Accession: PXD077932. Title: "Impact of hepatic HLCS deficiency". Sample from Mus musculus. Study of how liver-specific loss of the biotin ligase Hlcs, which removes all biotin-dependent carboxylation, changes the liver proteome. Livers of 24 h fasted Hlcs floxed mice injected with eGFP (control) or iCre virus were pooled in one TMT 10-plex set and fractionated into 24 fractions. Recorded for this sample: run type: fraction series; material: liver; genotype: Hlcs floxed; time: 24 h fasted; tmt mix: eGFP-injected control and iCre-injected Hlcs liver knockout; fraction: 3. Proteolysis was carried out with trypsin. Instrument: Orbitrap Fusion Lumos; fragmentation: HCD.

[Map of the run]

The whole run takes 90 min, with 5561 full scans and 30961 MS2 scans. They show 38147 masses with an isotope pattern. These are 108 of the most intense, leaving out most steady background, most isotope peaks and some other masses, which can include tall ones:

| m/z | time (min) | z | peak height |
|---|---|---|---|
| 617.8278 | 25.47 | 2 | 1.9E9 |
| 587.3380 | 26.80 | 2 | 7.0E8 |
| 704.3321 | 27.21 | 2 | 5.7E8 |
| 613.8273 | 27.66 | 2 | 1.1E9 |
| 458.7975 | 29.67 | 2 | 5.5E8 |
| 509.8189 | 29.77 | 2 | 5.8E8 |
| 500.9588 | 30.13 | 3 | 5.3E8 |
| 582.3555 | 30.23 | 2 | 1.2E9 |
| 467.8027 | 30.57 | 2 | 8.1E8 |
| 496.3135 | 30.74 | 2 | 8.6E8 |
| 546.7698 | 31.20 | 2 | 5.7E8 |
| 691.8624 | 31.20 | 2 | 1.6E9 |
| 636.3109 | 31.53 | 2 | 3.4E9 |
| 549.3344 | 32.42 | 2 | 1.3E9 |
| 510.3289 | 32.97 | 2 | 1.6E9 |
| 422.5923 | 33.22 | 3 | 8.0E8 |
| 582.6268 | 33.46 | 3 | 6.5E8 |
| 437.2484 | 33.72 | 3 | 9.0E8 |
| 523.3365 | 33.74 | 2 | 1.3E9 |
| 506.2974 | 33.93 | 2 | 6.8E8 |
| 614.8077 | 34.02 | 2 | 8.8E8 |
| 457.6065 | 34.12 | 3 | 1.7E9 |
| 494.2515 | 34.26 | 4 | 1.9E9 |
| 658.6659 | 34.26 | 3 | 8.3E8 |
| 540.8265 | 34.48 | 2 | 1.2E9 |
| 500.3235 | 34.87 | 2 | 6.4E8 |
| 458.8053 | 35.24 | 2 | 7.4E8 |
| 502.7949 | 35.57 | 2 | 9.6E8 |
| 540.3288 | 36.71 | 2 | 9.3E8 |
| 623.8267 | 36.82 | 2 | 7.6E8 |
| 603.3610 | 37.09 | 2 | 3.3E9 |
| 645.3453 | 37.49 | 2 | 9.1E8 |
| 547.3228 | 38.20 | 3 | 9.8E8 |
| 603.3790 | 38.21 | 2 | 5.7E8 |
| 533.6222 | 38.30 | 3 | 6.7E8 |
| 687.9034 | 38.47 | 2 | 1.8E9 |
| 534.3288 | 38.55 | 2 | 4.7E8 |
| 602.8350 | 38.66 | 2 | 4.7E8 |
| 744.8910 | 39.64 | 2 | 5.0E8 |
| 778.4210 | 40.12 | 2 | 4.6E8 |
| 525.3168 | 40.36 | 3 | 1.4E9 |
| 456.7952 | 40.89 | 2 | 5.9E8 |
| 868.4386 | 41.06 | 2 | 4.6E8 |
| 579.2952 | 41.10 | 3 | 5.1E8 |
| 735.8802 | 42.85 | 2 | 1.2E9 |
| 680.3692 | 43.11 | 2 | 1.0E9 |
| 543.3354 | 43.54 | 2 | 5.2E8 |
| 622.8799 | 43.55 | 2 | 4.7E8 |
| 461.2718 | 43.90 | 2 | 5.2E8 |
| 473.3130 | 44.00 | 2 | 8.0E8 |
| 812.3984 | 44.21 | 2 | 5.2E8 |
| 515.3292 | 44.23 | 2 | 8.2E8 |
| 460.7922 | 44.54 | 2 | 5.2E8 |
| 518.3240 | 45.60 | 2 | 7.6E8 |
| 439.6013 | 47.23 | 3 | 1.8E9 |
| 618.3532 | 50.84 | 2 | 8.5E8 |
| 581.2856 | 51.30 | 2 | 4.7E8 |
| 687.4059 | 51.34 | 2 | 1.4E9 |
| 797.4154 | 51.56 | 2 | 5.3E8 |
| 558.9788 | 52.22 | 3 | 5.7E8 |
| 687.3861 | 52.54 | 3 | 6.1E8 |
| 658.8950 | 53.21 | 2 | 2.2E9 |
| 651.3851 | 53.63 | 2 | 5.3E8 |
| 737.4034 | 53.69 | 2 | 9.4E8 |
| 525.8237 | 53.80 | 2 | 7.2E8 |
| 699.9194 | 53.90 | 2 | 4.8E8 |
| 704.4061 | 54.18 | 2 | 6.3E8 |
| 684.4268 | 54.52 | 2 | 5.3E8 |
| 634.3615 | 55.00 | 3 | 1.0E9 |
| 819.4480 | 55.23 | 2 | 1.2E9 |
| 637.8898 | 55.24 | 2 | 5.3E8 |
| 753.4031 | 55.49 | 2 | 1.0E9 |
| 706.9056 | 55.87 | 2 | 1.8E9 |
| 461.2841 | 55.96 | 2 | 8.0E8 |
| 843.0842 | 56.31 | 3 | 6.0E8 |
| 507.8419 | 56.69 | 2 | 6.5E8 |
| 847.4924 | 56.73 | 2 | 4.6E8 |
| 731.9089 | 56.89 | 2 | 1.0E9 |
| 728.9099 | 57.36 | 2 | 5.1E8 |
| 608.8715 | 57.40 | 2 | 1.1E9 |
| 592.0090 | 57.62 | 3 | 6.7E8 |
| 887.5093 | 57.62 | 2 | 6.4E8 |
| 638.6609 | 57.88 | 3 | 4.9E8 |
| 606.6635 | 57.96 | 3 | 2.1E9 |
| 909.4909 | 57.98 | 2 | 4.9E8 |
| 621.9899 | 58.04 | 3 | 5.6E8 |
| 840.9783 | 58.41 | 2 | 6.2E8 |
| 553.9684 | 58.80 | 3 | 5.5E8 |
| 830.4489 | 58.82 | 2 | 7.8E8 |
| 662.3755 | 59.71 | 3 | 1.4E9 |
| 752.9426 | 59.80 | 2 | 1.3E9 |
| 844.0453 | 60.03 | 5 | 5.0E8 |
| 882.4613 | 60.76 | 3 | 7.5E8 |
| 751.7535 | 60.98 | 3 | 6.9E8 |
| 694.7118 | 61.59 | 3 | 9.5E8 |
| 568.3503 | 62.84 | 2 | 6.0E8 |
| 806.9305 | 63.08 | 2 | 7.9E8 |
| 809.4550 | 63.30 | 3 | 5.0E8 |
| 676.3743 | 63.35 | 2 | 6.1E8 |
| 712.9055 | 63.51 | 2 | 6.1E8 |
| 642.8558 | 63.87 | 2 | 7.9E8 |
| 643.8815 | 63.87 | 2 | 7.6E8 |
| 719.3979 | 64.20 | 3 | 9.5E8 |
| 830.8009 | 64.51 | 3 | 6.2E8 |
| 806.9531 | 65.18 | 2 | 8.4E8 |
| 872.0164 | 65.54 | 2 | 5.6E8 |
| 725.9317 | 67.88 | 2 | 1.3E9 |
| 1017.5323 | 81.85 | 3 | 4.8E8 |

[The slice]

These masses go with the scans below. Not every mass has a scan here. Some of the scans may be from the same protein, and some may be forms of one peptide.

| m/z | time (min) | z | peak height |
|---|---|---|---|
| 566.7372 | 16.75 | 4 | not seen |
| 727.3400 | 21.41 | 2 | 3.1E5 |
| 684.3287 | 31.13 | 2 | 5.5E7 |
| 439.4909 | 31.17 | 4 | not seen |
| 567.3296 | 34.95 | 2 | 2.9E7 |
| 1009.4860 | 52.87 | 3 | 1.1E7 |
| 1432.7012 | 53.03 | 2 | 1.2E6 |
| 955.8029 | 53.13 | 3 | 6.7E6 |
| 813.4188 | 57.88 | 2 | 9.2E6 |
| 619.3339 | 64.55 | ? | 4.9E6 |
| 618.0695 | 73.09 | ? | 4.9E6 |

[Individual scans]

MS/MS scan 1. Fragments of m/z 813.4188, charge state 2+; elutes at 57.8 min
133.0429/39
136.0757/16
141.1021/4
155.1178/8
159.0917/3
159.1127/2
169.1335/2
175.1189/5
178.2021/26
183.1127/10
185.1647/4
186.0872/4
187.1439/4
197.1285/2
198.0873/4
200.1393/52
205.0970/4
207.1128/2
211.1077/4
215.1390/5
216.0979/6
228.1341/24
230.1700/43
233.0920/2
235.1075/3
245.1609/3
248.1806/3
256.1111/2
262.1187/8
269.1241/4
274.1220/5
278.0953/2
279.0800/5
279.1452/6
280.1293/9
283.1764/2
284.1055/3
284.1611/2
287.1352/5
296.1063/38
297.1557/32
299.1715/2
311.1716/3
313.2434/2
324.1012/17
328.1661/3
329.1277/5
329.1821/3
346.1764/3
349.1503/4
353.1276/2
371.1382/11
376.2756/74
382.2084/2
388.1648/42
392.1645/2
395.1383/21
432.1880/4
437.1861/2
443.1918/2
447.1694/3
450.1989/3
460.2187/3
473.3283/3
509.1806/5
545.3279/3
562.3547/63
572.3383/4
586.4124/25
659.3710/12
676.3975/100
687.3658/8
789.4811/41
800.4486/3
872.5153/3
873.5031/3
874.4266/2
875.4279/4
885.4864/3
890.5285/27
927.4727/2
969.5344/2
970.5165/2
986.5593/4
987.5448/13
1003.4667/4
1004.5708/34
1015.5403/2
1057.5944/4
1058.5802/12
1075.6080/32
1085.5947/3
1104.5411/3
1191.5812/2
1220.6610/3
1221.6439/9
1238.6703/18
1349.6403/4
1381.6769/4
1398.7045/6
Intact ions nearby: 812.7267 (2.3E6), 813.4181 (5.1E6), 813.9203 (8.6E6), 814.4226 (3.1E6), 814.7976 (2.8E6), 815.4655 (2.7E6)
Fragment ions: y1 at 376.2756 | y2 at 562.3547 | y3 at 676.3975 | y4 at 789.4811 | y5 at 890.5285 | y6 at 1004.5708 | y7 at 1075.6080 | y8 at 1238.6703 | y9 at 1398.7045 | b2 at 228.1341 | b3 at 388.1648 | y2-NH3 at 545.3279 | y3-NH3 at 659.3710 | y5-H2O at 872.5153 | y5-NH3 at 873.5031 | y6-H2O at 986.5593 | y6-NH3 at 987.5448 | y7-H2O at 1057.5944 | y7-NH3 at 1058.5802 | y8-H2O at 1220.6610 | y8-NH3 at 1221.6439 | y9-NH3 at 1381.6769 | b2-NH3 at 211.1077 | b3-NH3 at 371.1382 | a2 at 200.1393 | internal AN at 186.0872 | internal TI-CO at 187.1439 | internal TI-H2O at 197.1285 | internal NT-H2O at 198.0873 | internal YA-CO at 207.1128 | internal TI at 215.1390 | internal NT at 216.0979 | internal YA at 235.1075 | internal ANT-H2O at 269.1241 | internal LC(+57.02) at 274.1220 | internal ANT at 287.1352 | internal C(+57.02)Y-CO at 296.1063 | internal NTI-H2O at 311.1716 | internal C(+57.02)Y at 324.1012 | internal NTI at 329.1821 | internal YAN at 349.1503 | internal C(+57.02)YA at 395.1383 | internal LC(+57.02)Y at 437.1861 | internal YANT at 450.1989 | internal C(+57.02)YAN at 509.1806 | immonium C(cam) at 133.0429 | immonium Y at 136.0757 | immonium W at 159.0917 | cleaved tag at 230.1700
Peptide: NLC(+57.02)YANTINWK(+229.16)
Confidence: high, 99%
From: Epidermal growth factor receptor (Egfr, Q01279)

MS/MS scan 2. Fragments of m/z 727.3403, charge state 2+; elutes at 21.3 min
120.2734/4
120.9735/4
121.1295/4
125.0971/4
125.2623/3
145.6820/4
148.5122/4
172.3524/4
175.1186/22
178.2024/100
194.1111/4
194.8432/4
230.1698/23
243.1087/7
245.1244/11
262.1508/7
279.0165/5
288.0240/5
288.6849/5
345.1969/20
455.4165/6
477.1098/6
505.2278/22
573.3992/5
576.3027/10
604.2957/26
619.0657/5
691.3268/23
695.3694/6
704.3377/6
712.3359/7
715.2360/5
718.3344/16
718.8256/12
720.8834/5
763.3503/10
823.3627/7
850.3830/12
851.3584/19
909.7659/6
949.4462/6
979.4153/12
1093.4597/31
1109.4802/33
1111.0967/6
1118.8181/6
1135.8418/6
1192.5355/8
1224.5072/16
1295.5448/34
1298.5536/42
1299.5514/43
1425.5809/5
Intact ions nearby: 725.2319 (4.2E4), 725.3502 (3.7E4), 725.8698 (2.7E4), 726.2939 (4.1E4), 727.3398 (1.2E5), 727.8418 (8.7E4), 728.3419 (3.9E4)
Fragment ions: y1 at 175.1186 | y2 at 262.1508 | y6 at 763.3503 | y7 at 850.3830 | y8 at 949.4462 | y9 at 1109.4802 | b1 at 345.1969 | b2 at 505.2278 | b3 at 604.2957 | b4 at 691.3268 | b5 at 851.3584 | b6 at 979.4153 | b7 at 1093.4597 | b8 at 1192.5355 | y2-NH3 at 245.1244 | a3 at 576.3027 | a5 at 823.3627 | p-H2O++ at 718.3344 | p-NH3++ at 718.8256 | internal QN at 243.1087 | cleaved tag at 230.1698
Peptide: (+229.16)-DC(+57.02)VSC(+57.02)QNVSR
Confidence: high, 99%
From: Epidermal growth factor receptor (Egfr, Q01279)

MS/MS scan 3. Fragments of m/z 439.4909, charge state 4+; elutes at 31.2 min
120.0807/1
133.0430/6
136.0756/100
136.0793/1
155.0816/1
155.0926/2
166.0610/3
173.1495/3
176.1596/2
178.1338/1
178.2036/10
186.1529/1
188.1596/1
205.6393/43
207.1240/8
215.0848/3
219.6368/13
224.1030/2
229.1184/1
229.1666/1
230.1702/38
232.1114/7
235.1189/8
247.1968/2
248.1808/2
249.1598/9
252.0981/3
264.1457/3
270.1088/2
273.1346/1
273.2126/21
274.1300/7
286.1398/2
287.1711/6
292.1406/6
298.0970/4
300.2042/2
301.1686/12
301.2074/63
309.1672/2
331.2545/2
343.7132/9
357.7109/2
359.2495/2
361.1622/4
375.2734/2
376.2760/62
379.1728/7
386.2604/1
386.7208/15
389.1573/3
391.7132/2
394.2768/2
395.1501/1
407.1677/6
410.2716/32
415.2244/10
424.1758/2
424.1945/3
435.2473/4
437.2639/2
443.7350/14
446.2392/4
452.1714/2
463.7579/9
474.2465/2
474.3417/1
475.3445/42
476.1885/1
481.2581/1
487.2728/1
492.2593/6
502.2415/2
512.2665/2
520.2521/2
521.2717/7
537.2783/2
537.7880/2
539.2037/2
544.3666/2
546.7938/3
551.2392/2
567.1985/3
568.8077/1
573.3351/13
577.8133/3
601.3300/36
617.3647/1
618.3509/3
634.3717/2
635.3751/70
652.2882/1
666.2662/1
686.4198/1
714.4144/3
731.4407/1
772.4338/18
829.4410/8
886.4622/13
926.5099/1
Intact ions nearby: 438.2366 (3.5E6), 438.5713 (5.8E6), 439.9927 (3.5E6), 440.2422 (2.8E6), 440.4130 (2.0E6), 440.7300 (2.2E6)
Fragment ions: y1 at 376.2760 | y2 at 475.3445 | y3 at 635.3751 | y4 at 772.4338 | y4++ at 386.7208 | y5++ at 435.2473 | y6 at 926.5099 | y6++ at 463.7579 | y7++ at 521.2717 | y8++ at 577.8133 | b1 at 301.2074 | b2++ at 219.6368 | b3 at 601.3300 | b3++ at 301.1686 | b4 at 714.4144 | b4++ at 357.7109 | b5 at 829.4410 | b5++ at 415.2244 | b6 at 886.4622 | b6++ at 443.7350 | b7++ at 492.2593 | y1-NH3 at 359.2495 | y3-H2O at 617.3647 | y3-NH3 at 618.3509 | y7-H2O++ at 512.2665 | y8-H2O++ at 568.8077 | a1 at 273.2126 | a2 at 410.2716 | a3 at 573.3351 | a4 at 686.4198 | internal GP at 155.0816 | internal PH-CO at 207.1240 | internal ID at 229.1184 | internal PH at 235.1189 | internal DGP at 270.1088 | internal IDG at 286.1398 | internal GPH at 292.1406 | internal HC(+57.02) at 298.0970 | internal PHC(+57.02) at 395.1501 | internal DGPH at 407.1677 | internal GPHC(+57.02) at 452.1714 | immonium C(cam) at 133.0430 | immonium Y at 136.0756 | cleaved tag at 230.1702
Peptide: (+229.16)-AHYIDGPHC(+57.02)VK(+229.16)
Confidence: high, 99%
From: Epidermal growth factor receptor (Egfr, Q01279)

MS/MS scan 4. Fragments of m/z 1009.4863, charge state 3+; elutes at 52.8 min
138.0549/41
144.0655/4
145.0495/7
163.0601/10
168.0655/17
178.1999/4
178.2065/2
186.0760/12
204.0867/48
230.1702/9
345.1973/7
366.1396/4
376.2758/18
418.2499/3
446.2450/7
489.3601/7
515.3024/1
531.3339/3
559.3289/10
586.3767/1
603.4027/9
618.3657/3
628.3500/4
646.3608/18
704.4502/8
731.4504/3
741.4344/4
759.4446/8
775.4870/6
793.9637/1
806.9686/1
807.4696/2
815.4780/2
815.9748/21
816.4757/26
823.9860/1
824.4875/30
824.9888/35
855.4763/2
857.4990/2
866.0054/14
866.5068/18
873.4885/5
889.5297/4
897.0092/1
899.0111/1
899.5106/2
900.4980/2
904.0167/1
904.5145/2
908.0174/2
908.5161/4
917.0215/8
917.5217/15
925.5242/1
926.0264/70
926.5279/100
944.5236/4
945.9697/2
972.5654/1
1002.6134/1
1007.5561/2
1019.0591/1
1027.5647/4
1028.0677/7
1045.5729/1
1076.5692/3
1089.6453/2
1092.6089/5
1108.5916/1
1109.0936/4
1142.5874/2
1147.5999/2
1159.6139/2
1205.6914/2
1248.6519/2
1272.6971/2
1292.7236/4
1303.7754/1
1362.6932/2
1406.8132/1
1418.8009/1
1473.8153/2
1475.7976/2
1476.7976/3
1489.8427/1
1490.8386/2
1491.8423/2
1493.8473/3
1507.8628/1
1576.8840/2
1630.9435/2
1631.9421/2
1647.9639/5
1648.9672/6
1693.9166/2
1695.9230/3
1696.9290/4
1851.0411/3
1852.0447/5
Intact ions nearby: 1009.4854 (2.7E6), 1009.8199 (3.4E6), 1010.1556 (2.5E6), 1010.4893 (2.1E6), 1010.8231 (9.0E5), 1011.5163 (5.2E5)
Fragment ions: y1 at 376.2758 | y2 at 489.3601 | y3 at 603.4027 | y4 at 704.4502 | y5 at 775.4870 | y6 at 889.5297 | y7 at 1002.6134 | y8 at 1089.6453 | y10 at 1303.7754 | b1 at 345.1973 | b2 at 446.2450 | b3 at 559.3289 | b4 at 646.3608 | b5 at 759.4446 | b6 at 873.4885 | b7 at 944.5236 | b8 at 1045.5729 | b9 at 1159.6139 | b10 at 1272.6971 | y3-NH3 at 586.3767 | b4-H2O at 628.3500 | b5-H2O at 741.4344 | b6-H2O at 855.4763 | b8-H2O at 1027.5647 | b9-NH3 at 1142.5874 | a2 at 418.2499 | a3 at 531.3339 | a4 at 618.3657 | a5 at 731.4504 | HexNAc fragment at 138.0549 | HexNAc fragment at 144.0655 | HexNAc-2H2O at 168.0655 | HexNAc-H2O at 186.0760 | HexNAc at 204.0867 | HexHexNAc at 366.1396 | Y0++ at 824.4875 | Y1++ at 926.0264 | Y3++ at 1108.5916 | Y0 at 1647.9639 | Y1 at 1851.0411 | cleaved tag at 230.1702 | Y0++ iso1 at 824.9888 | Y1++ iso1 at 926.5279 | Y0 iso1 at 1648.9672 | Y1 iso1 at 1852.0447
Peptide: (+229.16)-DTLSIN(+1378.48)ATNIK(+229.16)
Confidence: fairly high, 90%
From: Epidermal growth factor receptor (Egfr, Q01279)

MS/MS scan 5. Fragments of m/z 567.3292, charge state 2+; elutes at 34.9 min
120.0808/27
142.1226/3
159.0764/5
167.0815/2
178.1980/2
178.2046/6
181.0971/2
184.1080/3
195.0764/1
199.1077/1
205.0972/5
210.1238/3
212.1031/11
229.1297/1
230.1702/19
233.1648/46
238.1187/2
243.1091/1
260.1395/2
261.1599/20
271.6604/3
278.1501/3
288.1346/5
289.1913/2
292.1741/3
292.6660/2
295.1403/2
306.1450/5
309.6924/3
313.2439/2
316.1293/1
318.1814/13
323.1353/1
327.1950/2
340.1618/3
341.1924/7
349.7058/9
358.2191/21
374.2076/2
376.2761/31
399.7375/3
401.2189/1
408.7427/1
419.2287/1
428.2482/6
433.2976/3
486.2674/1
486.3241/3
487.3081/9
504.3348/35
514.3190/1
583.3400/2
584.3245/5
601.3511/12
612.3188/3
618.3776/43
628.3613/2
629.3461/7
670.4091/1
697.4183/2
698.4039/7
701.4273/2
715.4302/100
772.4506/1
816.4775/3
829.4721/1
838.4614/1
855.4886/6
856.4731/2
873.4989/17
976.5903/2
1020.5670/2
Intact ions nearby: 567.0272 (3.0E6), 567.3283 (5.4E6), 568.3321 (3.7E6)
Fragment ions: y1 at 376.2761 | y2 at 504.3348 | y3 at 618.3776 | y4 at 715.4302 | y4++ at 358.2191 | y5 at 816.4775 | y5++ at 408.7427 | y6 at 873.4989 | y7 at 1020.5670 | b2 at 261.1599 | b3 at 318.1814 | b4 at 419.2287 | y2-H2O at 486.3241 | y2-NH3 at 487.3081 | y3-NH3 at 601.3511 | y4-H2O at 697.4183 | y4-NH3 at 698.4039 | y4-NH3++ at 349.7058 | y5-H2O++ at 399.7375 | y6-H2O at 855.4886 | y6-NH3 at 856.4731 | y6-H2O++ at 428.2482 | b4-H2O at 401.2189 | b6-H2O at 612.3188 | a2 at 233.1648 | internal GT at 159.0764 | internal TP-H2O at 181.0971 | internal PN-CO at 184.1080 | internal TP at 199.1077 | internal FG at 205.0972 | internal PN at 212.1031 | internal NQ at 243.1091 | internal FGT-H2O at 288.1346 | internal FGT at 306.1450 | internal PNQ at 340.1618 | immonium F at 120.0808 | cleaved tag at 230.1702
Peptide: LFGTPNQK(+229.16)
Confidence: high, 99%
From: Epidermal growth factor receptor (Egfr, Q01279)

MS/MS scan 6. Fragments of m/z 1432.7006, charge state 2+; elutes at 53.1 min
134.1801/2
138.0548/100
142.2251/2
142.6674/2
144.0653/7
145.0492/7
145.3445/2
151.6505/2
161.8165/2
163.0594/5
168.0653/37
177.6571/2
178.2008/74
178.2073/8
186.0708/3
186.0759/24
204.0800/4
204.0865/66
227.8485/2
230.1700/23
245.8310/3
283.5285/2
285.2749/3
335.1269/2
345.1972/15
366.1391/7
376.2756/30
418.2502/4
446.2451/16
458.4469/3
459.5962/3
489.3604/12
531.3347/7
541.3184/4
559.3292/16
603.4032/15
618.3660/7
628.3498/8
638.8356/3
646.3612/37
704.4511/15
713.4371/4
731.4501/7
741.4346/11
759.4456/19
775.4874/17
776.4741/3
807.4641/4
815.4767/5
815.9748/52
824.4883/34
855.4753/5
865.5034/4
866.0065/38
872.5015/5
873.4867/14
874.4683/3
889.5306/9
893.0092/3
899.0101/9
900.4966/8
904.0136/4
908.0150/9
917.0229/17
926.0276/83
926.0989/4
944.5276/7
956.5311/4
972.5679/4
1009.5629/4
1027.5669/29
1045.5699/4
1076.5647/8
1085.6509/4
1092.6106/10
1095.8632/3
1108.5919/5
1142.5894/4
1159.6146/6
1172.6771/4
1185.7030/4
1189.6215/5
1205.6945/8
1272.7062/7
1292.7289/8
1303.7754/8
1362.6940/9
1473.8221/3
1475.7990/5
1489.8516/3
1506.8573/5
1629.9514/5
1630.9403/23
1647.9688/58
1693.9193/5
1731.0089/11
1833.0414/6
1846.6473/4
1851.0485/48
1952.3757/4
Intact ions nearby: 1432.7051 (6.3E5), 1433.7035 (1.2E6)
Fragment ions: y1 at 376.2756 | y2 at 489.3604 | y3 at 603.4032 | y4 at 704.4511 | y5 at 775.4874 | y6 at 889.5306 | y10 at 1303.7754 | b1 at 345.1972 | b2 at 446.2451 | b3 at 559.3292 | b4 at 646.3612 | b5 at 759.4456 | b6 at 873.4867 | b7 at 944.5276 | b8 at 1045.5699 | b9 at 1159.6146 | b10 at 1272.7062 | y6-NH3 at 872.5015 | y9-NH3 at 1185.7030 | b3-H2O at 541.3184 | b4-H2O at 628.3498 | b5-H2O at 741.4346 | b6-H2O at 855.4753 | b8-H2O at 1027.5669 | b9-NH3 at 1142.5894 | a2 at 418.2502 | a3 at 531.3347 | a4 at 618.3660 | a5 at 731.4501 | HexNAc fragment at 138.0548 | HexNAc fragment at 144.0653 | HexNAc-2H2O at 168.0653 | HexNAc-H2O at 186.0759 | HexNAc at 204.0865 | HexHexNAc at 366.1391 | Y0++ at 824.4883 | Y1++ at 926.0276 | Y3++ at 1108.5919 | Y4++ at 1189.6215 | Y0 at 1647.9688 | Y1 at 1851.0485 | cleaved tag at 230.1700
Peptide: (+229.16)-DTLSIN(+1216.42)ATNIK(+229.16)
Confidence: fairly high, 90%
From: Epidermal growth factor receptor (Egfr, Q01279)

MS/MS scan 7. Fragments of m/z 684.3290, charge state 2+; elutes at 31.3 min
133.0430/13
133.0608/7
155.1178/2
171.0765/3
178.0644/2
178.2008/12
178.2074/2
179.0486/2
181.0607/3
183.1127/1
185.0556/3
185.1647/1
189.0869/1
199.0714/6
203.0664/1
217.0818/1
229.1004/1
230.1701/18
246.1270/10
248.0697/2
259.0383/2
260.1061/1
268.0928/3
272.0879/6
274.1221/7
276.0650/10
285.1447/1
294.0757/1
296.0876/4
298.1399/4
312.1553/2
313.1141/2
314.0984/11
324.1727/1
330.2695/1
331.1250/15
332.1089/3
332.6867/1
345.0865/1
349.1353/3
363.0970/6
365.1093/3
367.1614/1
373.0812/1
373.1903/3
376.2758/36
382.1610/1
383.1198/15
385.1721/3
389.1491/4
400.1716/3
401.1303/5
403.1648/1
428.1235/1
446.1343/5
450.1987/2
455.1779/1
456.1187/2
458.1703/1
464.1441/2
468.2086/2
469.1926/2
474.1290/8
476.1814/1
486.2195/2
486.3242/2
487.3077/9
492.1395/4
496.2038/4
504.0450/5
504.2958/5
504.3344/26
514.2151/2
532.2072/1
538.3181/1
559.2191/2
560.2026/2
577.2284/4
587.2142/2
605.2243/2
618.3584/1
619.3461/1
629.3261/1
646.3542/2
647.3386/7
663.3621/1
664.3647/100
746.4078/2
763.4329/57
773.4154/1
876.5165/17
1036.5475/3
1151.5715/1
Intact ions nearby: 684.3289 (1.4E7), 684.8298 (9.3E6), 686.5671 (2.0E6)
Fragment ions: y1 at 376.2758 | y2 at 504.3344 | y3 at 664.3647 | y4 at 763.4329 | y5 at 876.5165 | y6 at 1036.5475 | y7 at 1151.5715 | b2 at 217.0818 | b3 at 332.1089 | b4 at 492.1395 | b5 at 605.2243 | y2-H2O at 486.3242 | y2-NH3 at 487.3077 | y3-H2O at 646.3542 | y3-NH3 at 647.3386 | y4-NH3 at 746.4078 | b2-H2O at 199.0714 | b3-H2O at 314.0984 | b4-H2O at 474.1290 | b5-H2O at 587.2142 | a2 at 189.0869 | a4 at 464.1441 | a5 at 577.2284 | internal SD-H2O at 185.0556 | internal SD at 203.0664 | internal C(+57.02)L-CO at 246.1270 | internal DC(+57.02)-CO at 248.0697 | internal VC(+57.02) at 260.1061 | internal C(+57.02)L at 274.1221 | internal DC(+57.02) at 276.0650 | internal SDC(+57.02)-H2O at 345.0865 | internal SDC(+57.02) at 363.0970 | internal C(+57.02)LV at 373.1903 | internal DC(+57.02)L at 389.1491 | internal SDC(+57.02)L at 476.1814 | immonium C(cam) at 133.0430 | cleaved tag at 230.1701
Peptide: ESDC(+57.02)LVC(+57.02)QK(+229.16)
Confidence: high, 99%
From: Epidermal growth factor receptor (Egfr, Q01279)

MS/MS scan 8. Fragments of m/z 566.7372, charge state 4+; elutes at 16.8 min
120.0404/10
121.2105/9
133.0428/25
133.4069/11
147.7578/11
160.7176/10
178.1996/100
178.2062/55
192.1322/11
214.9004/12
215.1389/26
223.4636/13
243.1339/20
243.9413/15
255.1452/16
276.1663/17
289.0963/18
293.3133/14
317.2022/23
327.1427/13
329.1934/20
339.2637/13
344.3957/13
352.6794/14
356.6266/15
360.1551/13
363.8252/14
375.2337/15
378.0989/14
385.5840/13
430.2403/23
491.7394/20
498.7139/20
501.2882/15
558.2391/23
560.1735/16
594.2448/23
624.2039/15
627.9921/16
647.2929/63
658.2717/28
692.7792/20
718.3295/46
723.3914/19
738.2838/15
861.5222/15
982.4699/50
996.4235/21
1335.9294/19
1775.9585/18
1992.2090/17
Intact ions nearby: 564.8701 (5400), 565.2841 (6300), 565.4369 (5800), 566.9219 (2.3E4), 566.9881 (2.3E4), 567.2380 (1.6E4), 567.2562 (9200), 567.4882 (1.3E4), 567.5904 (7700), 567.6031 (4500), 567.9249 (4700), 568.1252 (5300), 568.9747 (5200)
Fragment ions: y3 at 329.1934 | y4 at 430.2403 | y6 at 647.2929 | y7 at 718.3295 | b1 at 317.2022 | b3 at 501.2882 | b8++ at 594.2448 | b9++ at 658.2717 | b10++ at 738.2838 | y2-NH3 at 255.1452 | internal AGC(+57.02) at 289.0963 | immonium C(cam) at 133.0428
Peptide: (+229.16)-SPSDC(+57.02)C(+57.02)HNQC(+57.02)AAGC(+57.02)TGPR
Confidence: high, 99%
From: Epidermal growth factor receptor (Egfr, Q01279)

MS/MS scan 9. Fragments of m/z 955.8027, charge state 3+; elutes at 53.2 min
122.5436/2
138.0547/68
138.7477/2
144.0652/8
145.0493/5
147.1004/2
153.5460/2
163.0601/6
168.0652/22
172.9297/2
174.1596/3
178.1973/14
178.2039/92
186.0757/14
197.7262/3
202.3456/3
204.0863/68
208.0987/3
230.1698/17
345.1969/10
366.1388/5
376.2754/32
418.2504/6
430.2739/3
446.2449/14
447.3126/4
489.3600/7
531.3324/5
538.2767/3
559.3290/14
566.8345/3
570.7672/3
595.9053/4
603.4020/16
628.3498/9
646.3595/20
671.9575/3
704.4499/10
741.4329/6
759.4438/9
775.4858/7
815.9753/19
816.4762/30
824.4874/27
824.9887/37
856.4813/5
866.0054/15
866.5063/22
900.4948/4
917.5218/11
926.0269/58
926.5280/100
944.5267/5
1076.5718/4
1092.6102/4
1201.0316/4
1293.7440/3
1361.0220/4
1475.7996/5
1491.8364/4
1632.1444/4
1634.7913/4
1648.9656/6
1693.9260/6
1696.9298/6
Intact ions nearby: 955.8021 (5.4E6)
Fragment ions: y1 at 376.2754 | y2 at 489.3600 | y3 at 603.4020 | y4 at 704.4499 | y5 at 775.4858 | b1 at 345.1969 | b2 at 446.2449 | b3 at 559.3290 | b4 at 646.3595 | b5 at 759.4438 | b7 at 944.5267 | b4-H2O at 628.3498 | b5-H2O at 741.4329 | a2 at 418.2504 | a3 at 531.3324 | HexNAc fragment at 138.0547 | HexNAc fragment at 144.0652 | HexNAc-2H2O at 168.0652 | HexNAc-H2O at 186.0757 | HexNAc at 204.0863 | HexHexNAc at 366.1388 | Y0++ at 824.4874 | Y1++ at 926.0269 | cleaved tag at 230.1698 | Y0++ iso1 at 824.9887 | Y1++ iso1 at 926.5280
Peptide: (+229.16)-DTLSIN(+1216.42)ATNIK(+229.16) with an M+1 precursor
Confidence: fairly high, 90%
From: Epidermal growth factor receptor (Egfr, Q01279)

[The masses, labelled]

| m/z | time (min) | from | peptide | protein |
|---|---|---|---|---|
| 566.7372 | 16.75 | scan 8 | (+229.16)-SPSDC(+57.02)C(+57.02)HNQC(+57.02)AAGC(+57.02)TGPR | Egfr |
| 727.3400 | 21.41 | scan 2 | (+229.16)-DC(+57.02)VSC(+57.02)QNVSR | Egfr |
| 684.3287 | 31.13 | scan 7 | ESDC(+57.02)LVC(+57.02)QK(+229.16) | Egfr |
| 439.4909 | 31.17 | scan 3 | (+229.16)-AHYIDGPHC(+57.02)VK(+229.16) | Egfr |
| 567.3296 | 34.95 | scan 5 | LFGTPNQK(+229.16) | Egfr |
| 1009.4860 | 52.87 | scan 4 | (+229.16)-DTLSIN(+1378.48)ATNIK(+229.16) | Egfr |
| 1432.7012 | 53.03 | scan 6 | (+229.16)-DTLSIN(+1216.42)ATNIK(+229.16) | Egfr |
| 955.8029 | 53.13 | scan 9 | (+229.16)-DTLSIN(+1216.42)ATNIK(+229.16) with an M+1 precursor | Egfr |
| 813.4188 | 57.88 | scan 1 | NLC(+57.02)YANTINWK(+229.16) | Egfr |
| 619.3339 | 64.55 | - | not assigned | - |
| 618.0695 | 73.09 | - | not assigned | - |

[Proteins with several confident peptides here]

- Scans 1, 2, 3, 4, 5, 6, 7, 8 and 9: 7 peptides of Epidermal growth factor receptor (Egfr, Q01279). These scans cover residues 227-253, 347-357, 468-478, 480-487, 522-531 and 583-593 of its 1210 residues.